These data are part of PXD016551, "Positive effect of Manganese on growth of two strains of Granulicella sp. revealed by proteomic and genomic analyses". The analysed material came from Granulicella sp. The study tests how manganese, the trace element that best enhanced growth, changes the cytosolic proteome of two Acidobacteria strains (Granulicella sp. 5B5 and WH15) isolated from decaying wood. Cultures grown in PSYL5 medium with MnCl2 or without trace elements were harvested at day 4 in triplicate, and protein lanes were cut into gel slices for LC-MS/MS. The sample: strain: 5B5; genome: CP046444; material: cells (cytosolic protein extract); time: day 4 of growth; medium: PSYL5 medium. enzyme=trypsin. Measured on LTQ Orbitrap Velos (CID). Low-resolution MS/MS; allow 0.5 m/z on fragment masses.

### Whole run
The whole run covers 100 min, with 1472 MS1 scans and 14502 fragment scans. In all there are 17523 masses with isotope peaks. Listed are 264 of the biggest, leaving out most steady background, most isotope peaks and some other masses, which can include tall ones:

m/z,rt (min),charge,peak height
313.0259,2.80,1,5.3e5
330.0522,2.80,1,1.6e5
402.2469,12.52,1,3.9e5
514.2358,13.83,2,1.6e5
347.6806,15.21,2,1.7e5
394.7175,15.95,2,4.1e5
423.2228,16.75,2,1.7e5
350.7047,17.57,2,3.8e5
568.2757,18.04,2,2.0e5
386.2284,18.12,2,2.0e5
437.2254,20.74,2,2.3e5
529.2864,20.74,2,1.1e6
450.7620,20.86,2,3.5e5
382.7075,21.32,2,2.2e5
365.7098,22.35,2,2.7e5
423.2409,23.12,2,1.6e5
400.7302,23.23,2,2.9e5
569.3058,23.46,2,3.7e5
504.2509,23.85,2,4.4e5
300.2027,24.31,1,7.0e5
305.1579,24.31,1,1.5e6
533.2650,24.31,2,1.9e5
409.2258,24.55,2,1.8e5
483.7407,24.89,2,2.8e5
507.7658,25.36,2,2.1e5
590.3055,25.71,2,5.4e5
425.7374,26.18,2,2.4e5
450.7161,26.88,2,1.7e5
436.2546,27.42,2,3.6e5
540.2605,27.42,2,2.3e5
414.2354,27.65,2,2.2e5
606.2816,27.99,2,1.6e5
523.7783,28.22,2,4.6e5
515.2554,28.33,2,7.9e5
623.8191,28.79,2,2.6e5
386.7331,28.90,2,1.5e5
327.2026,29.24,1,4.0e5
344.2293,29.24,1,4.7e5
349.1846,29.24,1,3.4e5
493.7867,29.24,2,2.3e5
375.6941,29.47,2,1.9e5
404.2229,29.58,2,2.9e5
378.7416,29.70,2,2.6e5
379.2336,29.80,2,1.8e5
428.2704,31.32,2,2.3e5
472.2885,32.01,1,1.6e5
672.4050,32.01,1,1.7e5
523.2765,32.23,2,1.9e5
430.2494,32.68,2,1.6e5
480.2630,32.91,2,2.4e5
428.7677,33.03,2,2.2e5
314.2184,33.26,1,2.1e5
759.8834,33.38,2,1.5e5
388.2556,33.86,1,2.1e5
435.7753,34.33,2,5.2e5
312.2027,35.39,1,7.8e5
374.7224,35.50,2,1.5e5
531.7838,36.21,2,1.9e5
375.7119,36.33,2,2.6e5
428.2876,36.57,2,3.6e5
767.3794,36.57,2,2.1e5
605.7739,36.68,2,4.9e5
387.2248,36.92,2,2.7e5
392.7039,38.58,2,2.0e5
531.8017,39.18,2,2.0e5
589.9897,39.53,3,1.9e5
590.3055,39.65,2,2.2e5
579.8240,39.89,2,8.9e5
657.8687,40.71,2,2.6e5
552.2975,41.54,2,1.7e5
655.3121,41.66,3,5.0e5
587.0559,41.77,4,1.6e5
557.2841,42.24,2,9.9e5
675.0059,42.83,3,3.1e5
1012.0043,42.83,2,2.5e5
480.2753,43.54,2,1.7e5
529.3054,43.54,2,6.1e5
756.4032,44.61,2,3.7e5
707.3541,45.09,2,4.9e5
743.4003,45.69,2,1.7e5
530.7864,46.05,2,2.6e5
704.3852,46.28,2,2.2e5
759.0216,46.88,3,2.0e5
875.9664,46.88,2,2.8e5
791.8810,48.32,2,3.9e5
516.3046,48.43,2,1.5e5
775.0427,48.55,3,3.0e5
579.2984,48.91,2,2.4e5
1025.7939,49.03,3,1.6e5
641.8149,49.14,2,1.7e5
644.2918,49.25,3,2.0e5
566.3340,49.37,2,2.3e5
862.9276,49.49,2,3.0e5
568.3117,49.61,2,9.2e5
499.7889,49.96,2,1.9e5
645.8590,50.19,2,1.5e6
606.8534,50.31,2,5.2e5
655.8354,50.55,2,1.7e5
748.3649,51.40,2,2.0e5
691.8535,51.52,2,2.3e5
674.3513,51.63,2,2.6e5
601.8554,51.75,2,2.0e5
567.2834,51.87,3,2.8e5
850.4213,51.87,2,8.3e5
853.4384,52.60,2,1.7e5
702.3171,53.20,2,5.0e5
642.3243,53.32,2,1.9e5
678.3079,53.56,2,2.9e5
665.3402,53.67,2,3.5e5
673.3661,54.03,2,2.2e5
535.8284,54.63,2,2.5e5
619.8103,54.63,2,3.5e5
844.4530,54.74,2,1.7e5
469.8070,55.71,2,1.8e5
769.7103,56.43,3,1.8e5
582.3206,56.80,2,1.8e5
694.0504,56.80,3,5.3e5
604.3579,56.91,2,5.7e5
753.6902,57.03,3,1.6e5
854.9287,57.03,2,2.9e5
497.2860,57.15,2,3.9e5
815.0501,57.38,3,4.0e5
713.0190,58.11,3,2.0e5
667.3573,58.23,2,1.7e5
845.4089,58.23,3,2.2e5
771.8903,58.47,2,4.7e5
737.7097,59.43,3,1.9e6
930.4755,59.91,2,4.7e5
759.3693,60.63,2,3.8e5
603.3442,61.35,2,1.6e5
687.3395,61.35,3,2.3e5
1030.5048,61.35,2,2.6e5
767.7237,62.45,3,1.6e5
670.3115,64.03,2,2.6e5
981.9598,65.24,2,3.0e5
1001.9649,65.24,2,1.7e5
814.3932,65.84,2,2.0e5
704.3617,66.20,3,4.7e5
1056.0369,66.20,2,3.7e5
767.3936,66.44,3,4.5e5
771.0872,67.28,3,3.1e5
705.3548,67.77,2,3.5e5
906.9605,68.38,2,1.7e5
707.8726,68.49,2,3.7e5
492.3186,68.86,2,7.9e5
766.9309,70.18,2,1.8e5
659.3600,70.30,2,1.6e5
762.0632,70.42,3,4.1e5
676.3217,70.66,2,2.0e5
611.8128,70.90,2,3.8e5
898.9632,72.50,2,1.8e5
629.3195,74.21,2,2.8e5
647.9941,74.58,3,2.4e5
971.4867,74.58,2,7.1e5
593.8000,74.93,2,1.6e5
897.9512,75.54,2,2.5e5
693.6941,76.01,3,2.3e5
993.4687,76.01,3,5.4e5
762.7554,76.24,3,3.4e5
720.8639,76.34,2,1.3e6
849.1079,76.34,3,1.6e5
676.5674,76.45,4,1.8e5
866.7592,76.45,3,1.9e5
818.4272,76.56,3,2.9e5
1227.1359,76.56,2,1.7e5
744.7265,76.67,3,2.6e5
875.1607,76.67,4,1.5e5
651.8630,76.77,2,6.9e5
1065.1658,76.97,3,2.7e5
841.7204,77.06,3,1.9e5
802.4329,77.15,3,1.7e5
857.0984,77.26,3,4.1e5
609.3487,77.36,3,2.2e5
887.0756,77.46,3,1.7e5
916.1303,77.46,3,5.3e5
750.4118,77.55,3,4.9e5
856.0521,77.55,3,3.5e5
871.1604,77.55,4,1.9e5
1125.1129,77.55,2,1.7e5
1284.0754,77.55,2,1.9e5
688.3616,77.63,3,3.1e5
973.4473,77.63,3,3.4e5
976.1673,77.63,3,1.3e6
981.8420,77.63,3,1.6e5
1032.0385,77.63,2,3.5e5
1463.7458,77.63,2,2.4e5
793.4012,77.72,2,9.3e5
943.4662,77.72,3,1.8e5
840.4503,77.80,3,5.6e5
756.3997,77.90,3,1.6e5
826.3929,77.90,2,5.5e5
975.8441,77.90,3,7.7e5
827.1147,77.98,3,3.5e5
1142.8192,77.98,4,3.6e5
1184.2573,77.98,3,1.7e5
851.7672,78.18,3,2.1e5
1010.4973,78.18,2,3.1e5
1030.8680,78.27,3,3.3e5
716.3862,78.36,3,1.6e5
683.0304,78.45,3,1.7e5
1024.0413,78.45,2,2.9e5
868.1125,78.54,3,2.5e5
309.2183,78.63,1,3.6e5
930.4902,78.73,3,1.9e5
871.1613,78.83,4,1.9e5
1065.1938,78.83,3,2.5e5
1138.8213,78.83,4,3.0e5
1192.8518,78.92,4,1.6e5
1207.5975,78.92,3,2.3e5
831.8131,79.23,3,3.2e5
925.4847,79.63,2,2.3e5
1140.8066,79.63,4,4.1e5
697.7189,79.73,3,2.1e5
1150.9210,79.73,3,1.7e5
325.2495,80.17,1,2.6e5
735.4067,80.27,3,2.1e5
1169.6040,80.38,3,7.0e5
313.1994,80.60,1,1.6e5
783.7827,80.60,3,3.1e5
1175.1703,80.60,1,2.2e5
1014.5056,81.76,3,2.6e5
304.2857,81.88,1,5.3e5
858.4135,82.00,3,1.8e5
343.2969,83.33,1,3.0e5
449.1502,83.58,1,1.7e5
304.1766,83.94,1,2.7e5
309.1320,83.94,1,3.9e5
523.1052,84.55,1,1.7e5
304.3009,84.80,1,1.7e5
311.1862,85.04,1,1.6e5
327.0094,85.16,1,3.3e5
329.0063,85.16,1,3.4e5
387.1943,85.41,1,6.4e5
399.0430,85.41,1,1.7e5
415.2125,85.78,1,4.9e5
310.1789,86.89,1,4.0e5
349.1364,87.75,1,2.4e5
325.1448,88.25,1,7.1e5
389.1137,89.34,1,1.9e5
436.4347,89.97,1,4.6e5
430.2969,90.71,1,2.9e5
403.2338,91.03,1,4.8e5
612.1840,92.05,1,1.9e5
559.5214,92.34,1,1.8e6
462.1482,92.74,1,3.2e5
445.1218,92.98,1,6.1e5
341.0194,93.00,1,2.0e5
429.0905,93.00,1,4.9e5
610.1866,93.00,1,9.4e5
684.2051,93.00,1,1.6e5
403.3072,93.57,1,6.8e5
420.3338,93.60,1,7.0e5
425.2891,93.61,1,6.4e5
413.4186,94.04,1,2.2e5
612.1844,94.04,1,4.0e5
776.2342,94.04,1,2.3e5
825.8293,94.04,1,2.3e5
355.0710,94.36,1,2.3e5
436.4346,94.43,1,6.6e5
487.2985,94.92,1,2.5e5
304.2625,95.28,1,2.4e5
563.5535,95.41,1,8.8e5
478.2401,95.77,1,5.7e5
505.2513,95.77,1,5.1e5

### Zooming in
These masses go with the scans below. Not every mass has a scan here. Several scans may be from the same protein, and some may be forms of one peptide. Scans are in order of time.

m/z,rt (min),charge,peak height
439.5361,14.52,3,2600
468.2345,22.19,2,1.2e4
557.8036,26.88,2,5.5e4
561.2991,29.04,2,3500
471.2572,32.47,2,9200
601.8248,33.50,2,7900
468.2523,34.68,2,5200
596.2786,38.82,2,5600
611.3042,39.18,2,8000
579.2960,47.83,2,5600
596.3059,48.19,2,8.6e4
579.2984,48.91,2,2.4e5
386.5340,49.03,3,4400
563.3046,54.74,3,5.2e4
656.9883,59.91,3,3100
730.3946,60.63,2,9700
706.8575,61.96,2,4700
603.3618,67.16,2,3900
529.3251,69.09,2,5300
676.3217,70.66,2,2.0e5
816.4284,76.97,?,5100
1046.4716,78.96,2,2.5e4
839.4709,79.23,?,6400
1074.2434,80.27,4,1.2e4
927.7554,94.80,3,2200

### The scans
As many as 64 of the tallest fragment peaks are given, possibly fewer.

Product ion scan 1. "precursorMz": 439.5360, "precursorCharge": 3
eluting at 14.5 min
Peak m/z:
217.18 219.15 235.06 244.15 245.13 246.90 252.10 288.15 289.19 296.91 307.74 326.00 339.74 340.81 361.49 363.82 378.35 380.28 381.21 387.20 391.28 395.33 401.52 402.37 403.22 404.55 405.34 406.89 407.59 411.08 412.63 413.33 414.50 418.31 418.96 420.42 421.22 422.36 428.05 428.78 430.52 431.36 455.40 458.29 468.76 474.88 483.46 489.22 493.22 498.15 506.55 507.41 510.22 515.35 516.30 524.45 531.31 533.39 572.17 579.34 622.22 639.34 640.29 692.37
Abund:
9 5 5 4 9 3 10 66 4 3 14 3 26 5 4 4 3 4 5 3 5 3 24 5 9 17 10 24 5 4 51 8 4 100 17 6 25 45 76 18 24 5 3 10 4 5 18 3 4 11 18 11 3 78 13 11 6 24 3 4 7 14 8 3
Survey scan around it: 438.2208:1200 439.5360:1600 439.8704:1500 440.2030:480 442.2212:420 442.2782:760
Ions assigned: y2 +LR (288.15), y3 +D (403.22), y4 +K (531.31), y5(2+) +M[Oxidation] (339.74), y6(2+) +E (404.55), y7(2+) +E (468.76), y8(2+) +E (533.39), b2 +NH (252.10), b3 +E (381.21), b4 +E (510.22), b5 +E (639.34), b8(2+) +M[Oxidation]KD (515.35)
Sequence: NHEEEM[Oxidation]KDLR
Estimated confidence: 0.98
Other contenders: none
From: Keratin, type I cytoskeletal 10 (KRT10, P13645, Homo sapiens) (or a close relative), a common contaminant

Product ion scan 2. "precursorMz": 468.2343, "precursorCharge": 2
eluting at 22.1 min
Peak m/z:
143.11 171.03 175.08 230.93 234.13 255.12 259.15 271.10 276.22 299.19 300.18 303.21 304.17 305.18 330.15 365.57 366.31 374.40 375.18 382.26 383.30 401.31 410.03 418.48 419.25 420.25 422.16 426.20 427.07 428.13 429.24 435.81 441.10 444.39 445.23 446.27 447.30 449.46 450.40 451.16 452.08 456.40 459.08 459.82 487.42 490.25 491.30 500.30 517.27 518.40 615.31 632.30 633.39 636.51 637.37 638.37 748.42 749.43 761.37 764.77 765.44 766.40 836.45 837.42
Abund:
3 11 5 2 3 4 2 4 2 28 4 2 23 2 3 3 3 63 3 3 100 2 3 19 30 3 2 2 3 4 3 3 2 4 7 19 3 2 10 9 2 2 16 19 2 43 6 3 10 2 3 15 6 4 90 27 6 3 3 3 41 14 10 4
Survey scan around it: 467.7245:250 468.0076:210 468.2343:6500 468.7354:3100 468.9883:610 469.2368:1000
Ions assigned: y1 +R (175.08), y2 +E (304.17), y3 +D (419.25), y4 +A (490.25), y5 +F (637.37), y6 +Q (765.44), y6(2+) (383.30), y7 +A (836.45), b2 +VA (171.03), b3 +Q (299.19), b4 +F (446.27), b5 +A (517.27), b6 +D (632.30), b7 +E (761.37), y6-17 (748.42), y6-18(2+) (374.40), b5-17 (500.30), b6-17 (615.31), a2 (143.11), a3 (271.10), precursor-18(2+) (459.08), y3+i (420.25), b4+i (447.30), y4+i (491.30), b5+i (518.40), b6+i (633.39), y5+i (638.37), y6-17+i (749.43), y6+i (766.40), y7+i (837.42)
Sequence: VAQFADER
Estimated confidence: 0.99
Other contenders: none
From: Beta sliding clamp (HDF16_002914, A0A7W7ZE33, Granulicella aggregans)

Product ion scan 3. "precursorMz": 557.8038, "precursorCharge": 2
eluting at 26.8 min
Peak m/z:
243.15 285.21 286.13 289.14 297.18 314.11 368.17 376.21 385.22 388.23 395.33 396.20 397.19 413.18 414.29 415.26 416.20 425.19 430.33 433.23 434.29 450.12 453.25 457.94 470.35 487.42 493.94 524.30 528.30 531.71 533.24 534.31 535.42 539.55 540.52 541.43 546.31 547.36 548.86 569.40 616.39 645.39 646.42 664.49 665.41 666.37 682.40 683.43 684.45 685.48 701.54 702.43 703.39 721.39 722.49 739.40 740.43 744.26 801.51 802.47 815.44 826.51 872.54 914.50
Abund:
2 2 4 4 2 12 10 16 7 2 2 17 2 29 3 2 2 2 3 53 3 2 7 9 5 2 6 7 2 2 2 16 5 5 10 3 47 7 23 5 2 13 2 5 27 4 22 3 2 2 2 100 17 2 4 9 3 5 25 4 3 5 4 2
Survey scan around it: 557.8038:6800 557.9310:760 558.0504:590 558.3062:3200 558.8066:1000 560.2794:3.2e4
Ions assigned: none
Sequence: unknown

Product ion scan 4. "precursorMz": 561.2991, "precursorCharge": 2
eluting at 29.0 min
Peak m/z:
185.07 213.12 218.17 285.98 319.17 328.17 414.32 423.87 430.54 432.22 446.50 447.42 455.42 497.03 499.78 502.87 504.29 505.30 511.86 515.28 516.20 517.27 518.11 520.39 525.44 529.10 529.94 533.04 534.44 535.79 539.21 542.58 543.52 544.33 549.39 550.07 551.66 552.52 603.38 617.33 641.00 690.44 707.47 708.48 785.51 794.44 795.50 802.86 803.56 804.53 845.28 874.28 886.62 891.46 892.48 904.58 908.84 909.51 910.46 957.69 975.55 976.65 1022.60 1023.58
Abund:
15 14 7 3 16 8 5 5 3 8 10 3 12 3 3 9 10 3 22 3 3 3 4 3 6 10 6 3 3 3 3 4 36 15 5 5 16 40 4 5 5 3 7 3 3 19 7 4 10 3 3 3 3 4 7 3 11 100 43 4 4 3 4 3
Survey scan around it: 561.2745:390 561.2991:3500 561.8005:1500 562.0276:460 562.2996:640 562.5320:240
Ions assigned: y2 +AK (218.17), y3 +T (319.17), y4 +L (432.22), y6 +M[Oxidation]Q (707.47), y7 +S (794.44), y8 +D (909.51), y8(2+) (455.42), y9 +L (1022.60), y9(2+) (511.86), b2 +VL (213.12), b3 +D (328.17), b7 (803.56), b8 +T (904.58), b9 +A (975.55), y4-18 (414.32), y8-18 (891.46), y8-17 (892.48), y8-18(2+) (446.50), y9-18(2+) (502.87), b7-18 (785.51), a2 (185.07), precursor-18(2+) (552.52), y6+i (708.48), y7+i (795.50), b7+i (804.53), y8+i (910.46), b9+i (976.65), y9+i (1023.58)
Sequence: VLDSM[Oxidation]QLTAK
Estimated confidence: 0.99
Other contenders: none
From: Thioredoxin peroxidase (GRAN_0927, A0A4Q0T2Z4, Granulicella sibirica)

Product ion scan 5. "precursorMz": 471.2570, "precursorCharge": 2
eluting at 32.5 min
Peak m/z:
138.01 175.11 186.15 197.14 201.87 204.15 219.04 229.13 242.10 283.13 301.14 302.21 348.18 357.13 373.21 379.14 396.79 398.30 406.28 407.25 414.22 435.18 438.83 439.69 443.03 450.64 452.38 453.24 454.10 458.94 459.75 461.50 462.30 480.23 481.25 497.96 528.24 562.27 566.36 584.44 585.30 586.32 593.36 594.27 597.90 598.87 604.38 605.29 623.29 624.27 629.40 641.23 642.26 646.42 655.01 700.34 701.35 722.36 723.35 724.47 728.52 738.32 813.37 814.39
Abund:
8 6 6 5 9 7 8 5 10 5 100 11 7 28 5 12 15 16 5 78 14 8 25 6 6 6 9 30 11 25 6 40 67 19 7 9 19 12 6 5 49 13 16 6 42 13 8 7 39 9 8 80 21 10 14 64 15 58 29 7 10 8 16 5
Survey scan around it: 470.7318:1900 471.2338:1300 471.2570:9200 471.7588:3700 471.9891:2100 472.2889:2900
Ions assigned: y2 +GK (204.15), y3 +P (301.14), y4 +L (414.22), y7 +GGG (585.30), y8 +D (700.34), y9 +L (813.37), y9(2+) (407.25), b3 +GAL (242.10), b4 +D (357.13), b8 (641.23), b9 +P (738.32), y2-18 (186.15), y3-18 (283.13), b8-18 (623.29), y6 or b7 (528.24), precursor-18(2+) (462.30), y7+i (586.32), b8-18+i (624.27), b8+i (642.26), y8+i (701.35), y9+i (814.39)
Sequence: GALDGGGLPGK
Estimated confidence: 0.99
Other contenders: none
From: DNA gyrase subunit B (gyrB, A0A4Q0T2S0, Granulicella sibirica)

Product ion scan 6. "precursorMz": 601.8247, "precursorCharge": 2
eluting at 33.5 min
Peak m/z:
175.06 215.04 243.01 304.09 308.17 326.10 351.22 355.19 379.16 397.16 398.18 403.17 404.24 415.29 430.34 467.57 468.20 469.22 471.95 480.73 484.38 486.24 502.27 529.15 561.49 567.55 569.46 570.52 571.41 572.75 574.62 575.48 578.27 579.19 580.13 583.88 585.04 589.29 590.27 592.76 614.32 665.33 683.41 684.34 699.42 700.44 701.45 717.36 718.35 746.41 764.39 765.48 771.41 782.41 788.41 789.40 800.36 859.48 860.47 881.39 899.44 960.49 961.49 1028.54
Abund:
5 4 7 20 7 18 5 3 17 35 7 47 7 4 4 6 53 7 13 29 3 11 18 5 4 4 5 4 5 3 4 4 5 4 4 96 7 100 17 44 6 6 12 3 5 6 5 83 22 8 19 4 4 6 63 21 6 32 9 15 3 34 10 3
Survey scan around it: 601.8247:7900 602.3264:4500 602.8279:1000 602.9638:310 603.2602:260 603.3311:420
Ions assigned: y1 +R (175.06), y2 +E (304.09), y3 +V (403.17), y4 +V (502.27), y5 +S (589.29), y6 +Q (717.36), y7 +A (788.41), y8 +A (859.48), y8(2+) (430.34), y9 +T (960.49), y9(2+) (480.73), b2 +EL (243.01), b4 +TA (415.29), b5 +A (486.24), b6 +Q (614.32), b8 +SV (800.36), b9 +V (899.44), b10 +E (1028.54), y6-18 (699.42), y7-17 (771.41), y9-18(2+) (471.95), b3-18 (326.10), b4-18 (397.16), b5-18 (468.20), b7-18 (683.41), b8-18 (782.41), b9-18 (881.39), a2 (215.04), precursor-18(2+) (592.76), y3+i (404.24), b5-18+i (469.22), y5+i (590.27), y6+i (718.35), y7+i (789.40), y8+i (860.47), y9+i (961.49)
Sequence: ELTAAQSVVER
Estimated confidence: 0.99
Other contenders: none
From: Beta sliding clamp (HDF16_002914, A0A7W7ZE33, Granulicella aggregans)

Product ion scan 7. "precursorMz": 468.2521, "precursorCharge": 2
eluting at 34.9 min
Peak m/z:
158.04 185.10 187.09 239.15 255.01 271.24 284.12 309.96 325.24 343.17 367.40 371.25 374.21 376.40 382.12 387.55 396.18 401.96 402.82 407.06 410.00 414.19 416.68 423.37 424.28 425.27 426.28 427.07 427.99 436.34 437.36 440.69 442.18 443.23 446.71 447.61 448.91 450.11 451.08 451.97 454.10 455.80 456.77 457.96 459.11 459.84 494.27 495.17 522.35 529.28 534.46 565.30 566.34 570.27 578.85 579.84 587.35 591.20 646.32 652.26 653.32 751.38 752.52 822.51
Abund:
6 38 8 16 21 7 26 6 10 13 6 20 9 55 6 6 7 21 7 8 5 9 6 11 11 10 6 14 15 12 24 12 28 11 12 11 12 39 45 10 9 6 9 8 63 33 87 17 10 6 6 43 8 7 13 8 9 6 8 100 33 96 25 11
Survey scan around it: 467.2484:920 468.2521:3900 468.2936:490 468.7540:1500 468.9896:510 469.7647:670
Ions assigned: y3 +FRD (437.36), y4 +G (494.27), y5 +A (565.30), y6 +S (652.26), y7 +V (751.38), y7(2+) (376.40), y8 +A (822.51), b2 +IA (185.10), b3 +V (284.12), b4 +S (371.25), b5 +A (442.18), b7 +GF (646.32), b5-18 (424.28), precursor-18(2+) (459.11), b5+i (443.23), y4+i (495.17), y5+i (566.34), y6+i (653.32), y7+i (752.52)
Sequence: IAVSAGFRD
Estimated confidence: 0.99
Other contenders: none
From: Large ribosomal subunit protein bL34 (rpmH, A0A7W8E5F2, Granulicella aggregans)

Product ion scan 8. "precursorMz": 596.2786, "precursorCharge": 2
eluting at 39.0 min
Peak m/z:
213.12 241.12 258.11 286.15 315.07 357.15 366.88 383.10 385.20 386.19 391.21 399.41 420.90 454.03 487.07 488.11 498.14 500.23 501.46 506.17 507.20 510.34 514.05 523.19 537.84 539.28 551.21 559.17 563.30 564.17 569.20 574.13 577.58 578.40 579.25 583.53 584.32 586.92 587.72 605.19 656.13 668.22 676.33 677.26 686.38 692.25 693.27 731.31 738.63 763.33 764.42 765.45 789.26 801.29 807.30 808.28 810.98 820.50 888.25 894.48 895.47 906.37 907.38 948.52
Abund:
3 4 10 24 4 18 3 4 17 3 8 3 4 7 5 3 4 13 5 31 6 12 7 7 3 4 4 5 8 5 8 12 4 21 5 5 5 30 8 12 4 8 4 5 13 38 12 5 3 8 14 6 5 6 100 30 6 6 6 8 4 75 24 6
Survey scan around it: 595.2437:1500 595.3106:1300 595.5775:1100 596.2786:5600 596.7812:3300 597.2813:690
Ions assigned: y3 +SER (391.21), y4 +D (506.17), y5 +V (605.19), y6 +S (692.25), y7 +D (807.30), y8 +V (906.37), y9(2+) +I (510.34), b3 +N[Deamidated]GI (286.15), b4 +V (385.20), b5 +D (500.23), b7 +SV (686.38), b8 +D (801.29), y7-18 (789.26), b6-18 (569.20), b7-18 (668.22), a3 (258.11), a4 (357.15), b4+i (386.19), y4+i (507.20), y6+i (693.27), y7+i (808.28), y8+i (907.38)
Sequence: N[Deamidated]GIVDSVDSER
Estimated confidence: 0.98
Other contenders: none
From: DNA-directed RNA polymerase subunit beta (rpoB, A0A4Q0T5U3, Granulicella sibirica)

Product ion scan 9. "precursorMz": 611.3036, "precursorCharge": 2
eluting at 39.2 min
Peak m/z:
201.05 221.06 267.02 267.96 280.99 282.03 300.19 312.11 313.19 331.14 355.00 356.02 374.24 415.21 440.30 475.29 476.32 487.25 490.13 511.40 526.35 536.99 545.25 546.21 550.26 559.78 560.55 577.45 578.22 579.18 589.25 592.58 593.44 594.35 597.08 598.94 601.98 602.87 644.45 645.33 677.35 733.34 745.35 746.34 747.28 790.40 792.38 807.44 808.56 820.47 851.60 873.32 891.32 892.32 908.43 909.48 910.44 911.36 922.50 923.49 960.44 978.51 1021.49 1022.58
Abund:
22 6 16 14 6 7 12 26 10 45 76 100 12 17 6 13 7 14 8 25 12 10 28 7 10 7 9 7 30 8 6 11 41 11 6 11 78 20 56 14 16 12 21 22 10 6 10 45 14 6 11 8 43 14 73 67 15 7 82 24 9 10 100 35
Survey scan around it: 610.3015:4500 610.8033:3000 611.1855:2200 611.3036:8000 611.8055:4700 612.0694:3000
Ions assigned: none
Sequence: no confident match

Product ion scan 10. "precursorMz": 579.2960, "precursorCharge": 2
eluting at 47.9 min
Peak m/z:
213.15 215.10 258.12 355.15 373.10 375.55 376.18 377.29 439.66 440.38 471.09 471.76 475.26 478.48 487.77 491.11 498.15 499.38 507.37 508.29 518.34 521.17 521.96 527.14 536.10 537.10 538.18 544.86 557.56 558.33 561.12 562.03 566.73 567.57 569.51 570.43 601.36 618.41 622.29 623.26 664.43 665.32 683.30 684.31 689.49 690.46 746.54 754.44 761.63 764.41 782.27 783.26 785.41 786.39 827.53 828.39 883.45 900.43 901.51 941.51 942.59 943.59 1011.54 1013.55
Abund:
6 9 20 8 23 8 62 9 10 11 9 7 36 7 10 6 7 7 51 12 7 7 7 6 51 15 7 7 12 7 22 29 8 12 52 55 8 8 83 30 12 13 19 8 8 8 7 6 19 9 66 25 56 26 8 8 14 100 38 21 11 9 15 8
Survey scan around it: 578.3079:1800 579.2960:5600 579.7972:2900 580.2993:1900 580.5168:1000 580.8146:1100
Ions assigned: none
Sequence: none found

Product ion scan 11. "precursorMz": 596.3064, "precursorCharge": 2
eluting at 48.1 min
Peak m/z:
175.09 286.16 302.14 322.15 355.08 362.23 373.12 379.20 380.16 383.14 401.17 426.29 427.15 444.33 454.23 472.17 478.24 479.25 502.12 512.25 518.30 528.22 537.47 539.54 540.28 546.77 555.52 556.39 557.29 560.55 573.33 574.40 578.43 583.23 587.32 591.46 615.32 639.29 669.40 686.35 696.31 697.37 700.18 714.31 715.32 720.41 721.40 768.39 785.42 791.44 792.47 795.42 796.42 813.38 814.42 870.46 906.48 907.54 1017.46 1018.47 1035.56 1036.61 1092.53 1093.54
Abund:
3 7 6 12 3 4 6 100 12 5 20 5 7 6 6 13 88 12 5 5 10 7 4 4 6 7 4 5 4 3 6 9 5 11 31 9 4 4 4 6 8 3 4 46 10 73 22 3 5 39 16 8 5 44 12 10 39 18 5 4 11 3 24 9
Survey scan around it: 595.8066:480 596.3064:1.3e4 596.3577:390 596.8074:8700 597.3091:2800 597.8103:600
Ions assigned: y1 +R (175.09), y2 +M[Oxidation] (322.15), y3 +G (379.20), y6 +VEI (720.41), y7 +A (791.44), y10 +ASE[Methyl] (1092.53), y10(2+) (546.77), b4 (401.17), b5 +A (472.17), b8 +VEI (813.38), b9 +G (870.46), b10 +M[Oxidation] (1017.46), y3-17 (362.23), b4-18 (383.14), b5-18 (454.23), b8-18 (795.42), a4 (373.12), a5 (444.33), a8 (785.42), precursor-18(2+) (587.32), y3+i (380.16), y6+i (721.40), y7+i (792.47), b8-18+i (796.42), b8+i (814.42), b10+i (1018.47), y10+i (1093.54)
Sequence: VASE[Methyl]AVEIGM[Oxidation]R
Estimated confidence: 0.80
Other contenders: VASE[Methyl]AEVIGM[Oxidation]R - 0.05; none of these - 0.15
The order of two neighbouring residues is in doubt.
From: Multimodular transpeptidase-transglycosylase (GRAN_4442, A0A4Q0T081, Granulicella sibirica), if the peptide is right

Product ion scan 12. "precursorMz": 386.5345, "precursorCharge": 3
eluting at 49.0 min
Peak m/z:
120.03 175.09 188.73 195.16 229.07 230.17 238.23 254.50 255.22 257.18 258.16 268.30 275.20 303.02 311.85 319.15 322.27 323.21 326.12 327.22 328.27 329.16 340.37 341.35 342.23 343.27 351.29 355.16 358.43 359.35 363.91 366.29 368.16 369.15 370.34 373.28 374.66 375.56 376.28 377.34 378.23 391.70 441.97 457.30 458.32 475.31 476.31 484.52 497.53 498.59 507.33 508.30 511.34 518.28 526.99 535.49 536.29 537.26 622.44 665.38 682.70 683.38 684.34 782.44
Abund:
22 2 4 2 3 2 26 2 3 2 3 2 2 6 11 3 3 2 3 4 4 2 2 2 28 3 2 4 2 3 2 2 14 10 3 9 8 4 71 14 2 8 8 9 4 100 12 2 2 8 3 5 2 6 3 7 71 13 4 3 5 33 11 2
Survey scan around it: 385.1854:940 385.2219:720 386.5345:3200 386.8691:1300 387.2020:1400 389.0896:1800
Ions assigned: none
Sequence: no confident match

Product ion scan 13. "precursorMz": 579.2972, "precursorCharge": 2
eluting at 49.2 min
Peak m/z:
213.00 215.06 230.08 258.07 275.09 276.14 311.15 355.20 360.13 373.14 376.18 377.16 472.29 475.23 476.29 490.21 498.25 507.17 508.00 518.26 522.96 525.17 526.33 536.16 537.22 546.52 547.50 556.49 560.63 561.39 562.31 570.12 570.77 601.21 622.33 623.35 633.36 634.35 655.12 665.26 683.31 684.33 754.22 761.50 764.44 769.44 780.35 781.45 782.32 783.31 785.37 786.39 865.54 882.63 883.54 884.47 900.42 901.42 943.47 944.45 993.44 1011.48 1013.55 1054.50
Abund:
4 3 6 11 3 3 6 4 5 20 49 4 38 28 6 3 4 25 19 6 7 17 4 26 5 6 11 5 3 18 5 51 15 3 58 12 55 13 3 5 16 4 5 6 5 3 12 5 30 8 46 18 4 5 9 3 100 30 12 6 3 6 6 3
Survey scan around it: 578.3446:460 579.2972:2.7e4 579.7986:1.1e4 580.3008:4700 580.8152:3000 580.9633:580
Ions assigned: none
Sequence: no reliable match

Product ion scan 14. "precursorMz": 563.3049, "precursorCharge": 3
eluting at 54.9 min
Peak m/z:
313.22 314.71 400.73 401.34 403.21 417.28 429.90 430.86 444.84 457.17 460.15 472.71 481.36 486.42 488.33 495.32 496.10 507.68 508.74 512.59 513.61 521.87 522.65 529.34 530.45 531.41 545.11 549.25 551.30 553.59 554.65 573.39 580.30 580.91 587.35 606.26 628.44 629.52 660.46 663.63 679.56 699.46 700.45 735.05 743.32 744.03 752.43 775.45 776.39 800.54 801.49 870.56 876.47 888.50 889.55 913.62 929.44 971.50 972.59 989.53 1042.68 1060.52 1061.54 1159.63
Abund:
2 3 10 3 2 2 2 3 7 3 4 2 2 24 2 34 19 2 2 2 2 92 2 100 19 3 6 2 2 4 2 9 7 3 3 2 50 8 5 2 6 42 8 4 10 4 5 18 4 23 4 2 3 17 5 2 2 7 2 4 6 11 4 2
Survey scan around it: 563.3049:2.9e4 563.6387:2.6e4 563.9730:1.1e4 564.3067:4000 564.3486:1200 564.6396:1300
Ions assigned: y3 +EPR (401.34), y11(3+) (400.73), y12(2+) +G (628.44), y13(2+) +T (679.56), y14(2+) +E (744.03), y15(2+) +L (800.54), b5 (488.33), b11(2+) (529.34), b12(2+) +D (587.35), b14-18(2+) (699.46)
Sequence: SLETGKKATAADIEPR via the M+1 peak
Estimated confidence: 0.50
Other contenders: none of these - 0.50
From: a variant or close relative of Carbamoyl phosphate synthase large chain (carB, A0A7W7ZDL1, Granulicella aggregans), if the peptide is right

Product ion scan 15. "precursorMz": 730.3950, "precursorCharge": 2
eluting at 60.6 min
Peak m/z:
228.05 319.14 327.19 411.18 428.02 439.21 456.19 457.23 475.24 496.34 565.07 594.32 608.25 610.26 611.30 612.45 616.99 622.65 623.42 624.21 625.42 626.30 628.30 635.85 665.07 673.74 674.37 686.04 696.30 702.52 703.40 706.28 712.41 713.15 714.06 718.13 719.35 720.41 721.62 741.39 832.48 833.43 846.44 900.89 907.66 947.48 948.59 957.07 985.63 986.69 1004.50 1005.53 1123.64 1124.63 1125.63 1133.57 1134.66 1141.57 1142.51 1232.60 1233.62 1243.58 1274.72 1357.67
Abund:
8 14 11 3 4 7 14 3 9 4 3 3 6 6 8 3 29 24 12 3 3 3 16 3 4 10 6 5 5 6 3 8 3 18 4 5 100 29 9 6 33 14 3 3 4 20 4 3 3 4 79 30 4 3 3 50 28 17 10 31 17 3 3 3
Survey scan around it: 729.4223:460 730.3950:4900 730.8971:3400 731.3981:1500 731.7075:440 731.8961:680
Ions assigned: y3 +TAK (319.14), y5 +GV (475.24), y7 +PF (719.35), y8 +L (832.48), y9 +D (947.48), y10 +G (1004.50), y11 +E (1133.57), y12 +V (1232.60), y12(2+) (616.99), y13(2+) +N (673.74), b2 +IN (228.05), b3 +V (327.19), b4 +E (456.19), b6 +GD (628.30), b7 +L (741.39), b11 (1141.57), b4-17 (439.21), b5-17 (496.34), b6-18 (610.26), b6-17 (611.30), b11-18 (1123.64), b6-17+i (612.45), y7+i (720.41), y8+i (833.43), y9+i (948.59), y10+i (1005.53), y11+i (1134.66), b11+i (1142.51), y12+i (1233.62)
Sequence: INVEGDLPFGVTAK
Estimated confidence: 0.99
Other contenders: none
From: 3-isopropylmalate dehydratase (GRAN_5190, A0A4Q0SU49, Granulicella sibirica)

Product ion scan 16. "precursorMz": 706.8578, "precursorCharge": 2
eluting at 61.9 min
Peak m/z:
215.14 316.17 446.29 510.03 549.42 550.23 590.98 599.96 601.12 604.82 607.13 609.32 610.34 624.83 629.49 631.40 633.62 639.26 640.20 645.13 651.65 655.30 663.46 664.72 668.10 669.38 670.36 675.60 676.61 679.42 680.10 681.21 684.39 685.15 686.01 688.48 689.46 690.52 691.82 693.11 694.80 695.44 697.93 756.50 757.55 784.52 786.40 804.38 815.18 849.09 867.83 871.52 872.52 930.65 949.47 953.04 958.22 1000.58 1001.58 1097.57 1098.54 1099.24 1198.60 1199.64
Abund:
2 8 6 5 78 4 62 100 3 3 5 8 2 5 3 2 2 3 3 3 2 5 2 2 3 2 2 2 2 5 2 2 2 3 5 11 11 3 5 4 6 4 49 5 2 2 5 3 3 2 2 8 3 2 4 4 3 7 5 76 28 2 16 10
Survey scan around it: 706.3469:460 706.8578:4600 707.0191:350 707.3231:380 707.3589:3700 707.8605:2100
Ions assigned: y4 (446.29), y5 +Y (609.32), y6 +F (756.50), y7 +D (871.52), y8 +E (1000.58), y9 +P (1097.57), y9(2+) (549.42), y10 +T (1198.60), y10(2+) (599.96), b2 +TL (215.14), b3 +T (316.17), b7 (804.38), y10-18(2+) (590.98), b6-18 (639.26), b7-18 (786.40), b8-18 (949.47), precursor-18(2+) (697.93), y5+i (610.34), y6+i (757.55), y7+i (872.52), y8+i (1001.58), y9+i (1098.54), y10+i (1199.64)
Sequence: TLTPEDFYGTIR
Estimated confidence: 0.99
Other contenders: none
From: DNA-directed RNA polymerase subunit beta (rpoB, A0A4Q0T5U3, Granulicella sibirica)

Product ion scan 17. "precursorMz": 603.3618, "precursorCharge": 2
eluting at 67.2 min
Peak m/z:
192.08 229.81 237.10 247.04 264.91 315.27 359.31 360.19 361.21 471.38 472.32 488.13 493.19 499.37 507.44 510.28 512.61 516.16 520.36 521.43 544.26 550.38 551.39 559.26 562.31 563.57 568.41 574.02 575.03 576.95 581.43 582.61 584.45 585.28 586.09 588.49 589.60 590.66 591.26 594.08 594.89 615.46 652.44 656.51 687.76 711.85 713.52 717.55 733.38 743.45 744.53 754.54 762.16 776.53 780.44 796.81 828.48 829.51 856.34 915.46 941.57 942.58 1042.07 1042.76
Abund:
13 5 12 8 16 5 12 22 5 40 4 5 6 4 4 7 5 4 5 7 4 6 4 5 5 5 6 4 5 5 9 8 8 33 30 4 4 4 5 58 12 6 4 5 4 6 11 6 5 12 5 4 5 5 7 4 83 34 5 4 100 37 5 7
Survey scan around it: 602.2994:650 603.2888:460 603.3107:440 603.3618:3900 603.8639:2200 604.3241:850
Ions assigned: y3 +VLK (359.31), y5 +LL (585.28), y6 +A (656.51), y7 +G (713.52), y8 +N[Deamidated] (828.48), y9 +L (941.57), y9(2+) (471.38), b2 +YT (264.91), b4 +LN[Deamidated] (493.19), b5 +G (550.38), y5-17 (568.41), b2-18 (247.04), b3-18 (360.19), a2 (237.10), precursor-18(2+) (594.08), b3-18+i (361.21), y8+i (829.51), y9+i (942.58)
Sequence: YTLN[Deamidated]GALLVLK
Estimated confidence: 0.99
Other contenders: none
From: Beta sliding clamp (HDF16_002914, A0A7W7ZE33, Granulicella aggregans)

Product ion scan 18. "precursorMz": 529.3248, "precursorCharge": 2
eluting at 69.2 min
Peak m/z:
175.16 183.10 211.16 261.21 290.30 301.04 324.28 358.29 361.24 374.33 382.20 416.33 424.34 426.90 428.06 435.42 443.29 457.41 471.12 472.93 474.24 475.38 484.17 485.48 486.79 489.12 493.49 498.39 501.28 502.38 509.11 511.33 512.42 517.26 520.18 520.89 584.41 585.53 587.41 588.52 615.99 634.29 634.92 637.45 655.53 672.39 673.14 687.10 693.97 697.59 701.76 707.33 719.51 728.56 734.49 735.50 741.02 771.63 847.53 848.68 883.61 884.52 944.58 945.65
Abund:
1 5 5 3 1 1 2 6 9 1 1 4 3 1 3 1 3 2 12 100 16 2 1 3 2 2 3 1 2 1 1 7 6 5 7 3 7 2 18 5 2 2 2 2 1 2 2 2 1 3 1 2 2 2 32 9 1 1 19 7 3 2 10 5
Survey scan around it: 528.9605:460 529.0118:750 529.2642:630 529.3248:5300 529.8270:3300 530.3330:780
Ions assigned: y3 +ADR (361.24), y4 +I (474.24), y5 +L (587.41), y6 +F (734.49), y7 +I (847.53), y7(2+) (424.34), y8 +P (944.58), y8(2+) (472.93), b2 +IP (211.16), b3 +I (324.28), b5 +FL (584.41), b6 +I (697.59), b8 +AD (883.61), a2 (183.10), a4 (443.29), y4+i (475.38), b5+i (585.53), y5+i (588.52), y6+i (735.50), y7+i (848.68), y8+i (945.65)
Sequence: IPIFLIADR
Estimated confidence: 0.99
Other contenders: none
From: Arginine decarboxylase (HDF16_002720, A0A7W7ZDP8, Granulicella aggregans)

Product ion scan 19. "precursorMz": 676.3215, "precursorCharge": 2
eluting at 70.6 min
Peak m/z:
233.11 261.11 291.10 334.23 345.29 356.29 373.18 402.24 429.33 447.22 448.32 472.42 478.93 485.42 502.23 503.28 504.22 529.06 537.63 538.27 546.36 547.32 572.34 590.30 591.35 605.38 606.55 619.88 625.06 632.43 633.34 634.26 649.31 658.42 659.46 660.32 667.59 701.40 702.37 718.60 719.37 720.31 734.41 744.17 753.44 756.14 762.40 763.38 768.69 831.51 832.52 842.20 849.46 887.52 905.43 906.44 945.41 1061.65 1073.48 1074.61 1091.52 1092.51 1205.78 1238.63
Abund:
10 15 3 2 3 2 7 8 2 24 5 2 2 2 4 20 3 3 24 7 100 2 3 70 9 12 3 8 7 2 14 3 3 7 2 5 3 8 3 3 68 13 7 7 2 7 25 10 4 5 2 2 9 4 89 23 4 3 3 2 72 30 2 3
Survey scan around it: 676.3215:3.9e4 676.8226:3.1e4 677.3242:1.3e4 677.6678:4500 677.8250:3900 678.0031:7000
Ions assigned: y3 +GSK (291.10), y5 +PD (503.28), y6 +S (590.30), y7 +E (719.37), y8 +W (905.43), y9 +W (1091.52), y9(2+) (546.36), y10 +F (1238.63), y10(2+) (619.88), b2 +LF (261.11), b3 +W (447.22), b4 +W (633.34), b5 +E (762.40), b6 +S (849.46), y6-18 (572.34), y7-18 (701.40), y9-18 (1073.48), b3-18 (429.33), b6-18 (831.51), a2 (233.11), a4 (605.38), a5 (734.41), b3+i (448.32), y5+i (504.22), y6+i (591.35), b4+i (634.26), y7+i (720.31), b5+i (763.38), b6-18+i (832.52), y8+i (906.44), y9-18+i (1074.61), y9+i (1092.51)
Sequence: LFWWESPDGSK
Estimated confidence: 0.99
Other contenders: none
From: Alpha-mannosidase (GRAN_0123, A0A4Q0SZR2, Granulicella sibirica)

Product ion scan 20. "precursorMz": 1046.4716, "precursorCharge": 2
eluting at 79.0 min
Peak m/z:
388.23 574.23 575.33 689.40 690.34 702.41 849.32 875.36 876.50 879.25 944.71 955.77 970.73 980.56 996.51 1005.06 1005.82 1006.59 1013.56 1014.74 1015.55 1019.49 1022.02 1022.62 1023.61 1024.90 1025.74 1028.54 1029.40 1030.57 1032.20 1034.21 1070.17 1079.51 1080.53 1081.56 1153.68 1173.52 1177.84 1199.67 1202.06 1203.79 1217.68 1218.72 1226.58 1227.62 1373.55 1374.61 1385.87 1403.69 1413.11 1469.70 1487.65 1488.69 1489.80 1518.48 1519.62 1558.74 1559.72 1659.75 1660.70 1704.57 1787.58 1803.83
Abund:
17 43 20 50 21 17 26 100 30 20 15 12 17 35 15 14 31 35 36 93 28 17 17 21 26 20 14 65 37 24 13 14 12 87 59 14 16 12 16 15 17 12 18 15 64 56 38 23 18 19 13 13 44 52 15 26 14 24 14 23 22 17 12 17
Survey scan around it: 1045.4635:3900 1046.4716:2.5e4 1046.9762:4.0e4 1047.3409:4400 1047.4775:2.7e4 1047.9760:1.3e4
Ions assigned: y4 (388.23), y5 +W (574.23), y6 +D (689.40), y7 +W (875.36), y8 +F (1022.62), y9 +G (1079.51), y10 +F (1226.58), y11 +M[Oxidation] (1373.55), y12 +N (1487.65), y13 +A (1558.74), y14 +T (1659.75), y16(2+) +ID (944.71), b9 (1013.56), b11 +GF (1217.68), b12 +W (1403.69), b13 +D (1518.48), b14 +W (1704.57), b15 +V (1803.83), y12-18 (1469.70), b7-17 (702.41), b8-17 (849.32), b9-17 (996.51), y5+i (575.33), y6+i (690.34), y7+i (876.50), y9+i (1080.53), b11+i (1218.72), y10+i (1227.62), y11+i (1374.61), b13+i (1519.62), y13+i (1559.72), y14+i (1660.70)
Sequence: FGIDTANM[Oxidation]FGFWDWVGGR
Estimated confidence: 0.99
Other contenders: none
From: Glucose-6-phosphate isomerase (pgi, A0A7W8E4Y4, Granulicella aggregans)

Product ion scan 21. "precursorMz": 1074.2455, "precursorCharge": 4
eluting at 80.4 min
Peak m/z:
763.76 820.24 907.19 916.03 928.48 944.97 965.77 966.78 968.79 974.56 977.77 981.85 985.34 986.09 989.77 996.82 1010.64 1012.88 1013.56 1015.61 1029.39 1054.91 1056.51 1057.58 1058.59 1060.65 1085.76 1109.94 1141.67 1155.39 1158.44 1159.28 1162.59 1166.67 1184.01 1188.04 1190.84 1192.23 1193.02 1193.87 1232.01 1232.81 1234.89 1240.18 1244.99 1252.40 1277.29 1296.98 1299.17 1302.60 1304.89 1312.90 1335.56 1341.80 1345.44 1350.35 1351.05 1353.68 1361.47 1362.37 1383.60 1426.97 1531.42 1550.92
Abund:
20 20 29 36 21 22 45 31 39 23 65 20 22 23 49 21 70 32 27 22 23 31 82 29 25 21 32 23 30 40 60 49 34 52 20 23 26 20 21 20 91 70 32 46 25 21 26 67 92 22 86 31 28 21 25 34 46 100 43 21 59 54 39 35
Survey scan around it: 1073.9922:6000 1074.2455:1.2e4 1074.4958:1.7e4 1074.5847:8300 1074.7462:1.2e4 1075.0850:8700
Ions assigned: y10 (1190.84), y19(2+) (1158.44), y20(2+) +F (1232.01), y21(2+) +E (1296.98), y23(2+) +M[Oxidation]L (1426.97), y24(3+) +T (985.34), y25(2+) +F (1550.92), b16(2+) (916.03), b21(2+) (1252.40), y8-18 (928.48), b23-18(2+) (1335.56)
Sequence: NEGVSTQHNPEFTM[Oxidation]LEFYQAYANYHDLMDLTEELVK via the M+1 peak
Estimated confidence: 0.65
Other contenders: NEGVSTQHNPEFTM[Oxidation]LEFYQAYAN[Deamidated]YHDLMDLTEELVK - 0.10; none of these - 0.25
A deamidated peptide is hard to tell from a heavier isotope of the unmodified one.
From: a variant or close relative of Lysine--tRNA ligase (lysS, A0A4Q0T0I9, Granulicella sibirica), if the peptide is right

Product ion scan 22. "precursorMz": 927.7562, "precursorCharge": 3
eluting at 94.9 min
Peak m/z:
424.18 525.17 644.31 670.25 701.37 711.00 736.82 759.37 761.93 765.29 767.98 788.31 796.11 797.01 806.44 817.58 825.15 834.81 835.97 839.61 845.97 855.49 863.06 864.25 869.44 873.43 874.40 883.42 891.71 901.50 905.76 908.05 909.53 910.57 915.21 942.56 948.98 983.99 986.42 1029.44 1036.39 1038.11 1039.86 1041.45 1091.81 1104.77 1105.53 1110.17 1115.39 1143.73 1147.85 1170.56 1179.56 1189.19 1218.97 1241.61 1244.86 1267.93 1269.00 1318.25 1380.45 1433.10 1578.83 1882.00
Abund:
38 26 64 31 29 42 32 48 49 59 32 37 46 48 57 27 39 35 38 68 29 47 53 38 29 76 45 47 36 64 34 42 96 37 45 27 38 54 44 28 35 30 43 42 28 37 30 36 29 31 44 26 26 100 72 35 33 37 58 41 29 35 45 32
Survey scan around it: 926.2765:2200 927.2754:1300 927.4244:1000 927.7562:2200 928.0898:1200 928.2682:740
Ions assigned: y5 (644.31), y6 +D (759.37), y7 +N (873.43), y8 +L (986.42), y9 +E (1115.39), y12(2+) +AFS (711.00), y13(2+) +N (767.98), y15(2+) +VG (845.97), y17(2+) +FE (983.99), y19(2+) +GG (1041.45), b3 +FEF (424.18), b14 (1578.83), y7+i (874.40)
Sequence: FEFYIGGFEVGNAFSELNDPDEQR via the M+1 peak
Estimated confidence: 0.95
Other contenders: none
From: Lysine--tRNA ligase (lysS, A0A4Q0T0I9, Granulicella sibirica)

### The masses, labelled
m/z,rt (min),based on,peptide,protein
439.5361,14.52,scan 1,NHEEEM[Oxidation]KDLR,"KRT10 of Homo sapiens (or a close relative), a contaminant"
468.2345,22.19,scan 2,VAQFADER,Beta sliding clamp (A0A7W7ZE33)
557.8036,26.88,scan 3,unknown,-
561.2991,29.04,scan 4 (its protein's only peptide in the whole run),VLDSM[Oxidation]QLTAK,Thioredoxin peroxidase (A0A4Q0T2Z4) (rests on one peptide)
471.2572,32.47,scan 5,GALDGGGLPGK,gyrB
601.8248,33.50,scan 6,ELTAAQSVVER,Beta sliding clamp (A0A7W7ZE33)
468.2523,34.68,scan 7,IAVSAGFRD,rpmH
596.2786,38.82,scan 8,N[Deamidated]GIVDSVDSER,rpoB
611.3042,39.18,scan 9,unknown,-
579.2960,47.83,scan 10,unknown,-
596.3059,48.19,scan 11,VASE[Methyl]AVEIGM[Oxidation]R (uncertain),"Multimodular transpeptidase-transglycosylase (A0A4Q0T081), if the peptide is right"
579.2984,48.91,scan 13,unknown,-
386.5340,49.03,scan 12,unknown,-
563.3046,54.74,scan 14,SLETGKKATAADIEPR via the M+1 peak (only a guess),"a variant or close relative of carB, if the peptide is right"
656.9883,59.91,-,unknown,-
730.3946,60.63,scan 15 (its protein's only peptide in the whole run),INVEGDLPFGVTAK,3-isopropylmalate dehydratase (A0A4Q0SU49) (rests on one peptide)
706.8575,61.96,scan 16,TLTPEDFYGTIR,rpoB
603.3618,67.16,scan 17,YTLN[Deamidated]GALLVLK,Beta sliding clamp (A0A7W7ZE33)
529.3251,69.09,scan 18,IPIFLIADR,Arginine decarboxylase (A0A7W7ZDP8)
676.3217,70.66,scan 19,LFWWESPDGSK,Alpha-mannosidase (A0A4Q0SZR2)
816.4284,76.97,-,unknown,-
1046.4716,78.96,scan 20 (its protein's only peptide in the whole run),FGIDTANM[Oxidation]FGFWDWVGGR,pgi (rests on one peptide)
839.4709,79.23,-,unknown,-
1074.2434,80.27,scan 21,NEGVSTQHNPEFTM[Oxidation]LEFYQAYANYHDLMDLTEELVK via the M+1 peak (uncertain),"a variant or close relative of lysS, if the peptide is right"
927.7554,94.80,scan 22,FEFYIGGFEVGNAFSELNDPDEQR via the M+1 peak,lysS

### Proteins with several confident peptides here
- Scans 2, 6 and 17: 3 peptides of Beta sliding clamp (HDF16_002914, A0A7W7ZE33, Granulicella aggregans). These scans cover residues 23-33, 168-178 and 289-296 of its 389 residues.
- Scans 8 and 16: 2 peptides of DNA-directed RNA polymerase subunit beta (rpoB, A0A4Q0T5U3, Granulicella sibirica). These scans cover residues 487-498 and 832-842 of its 1490 residues.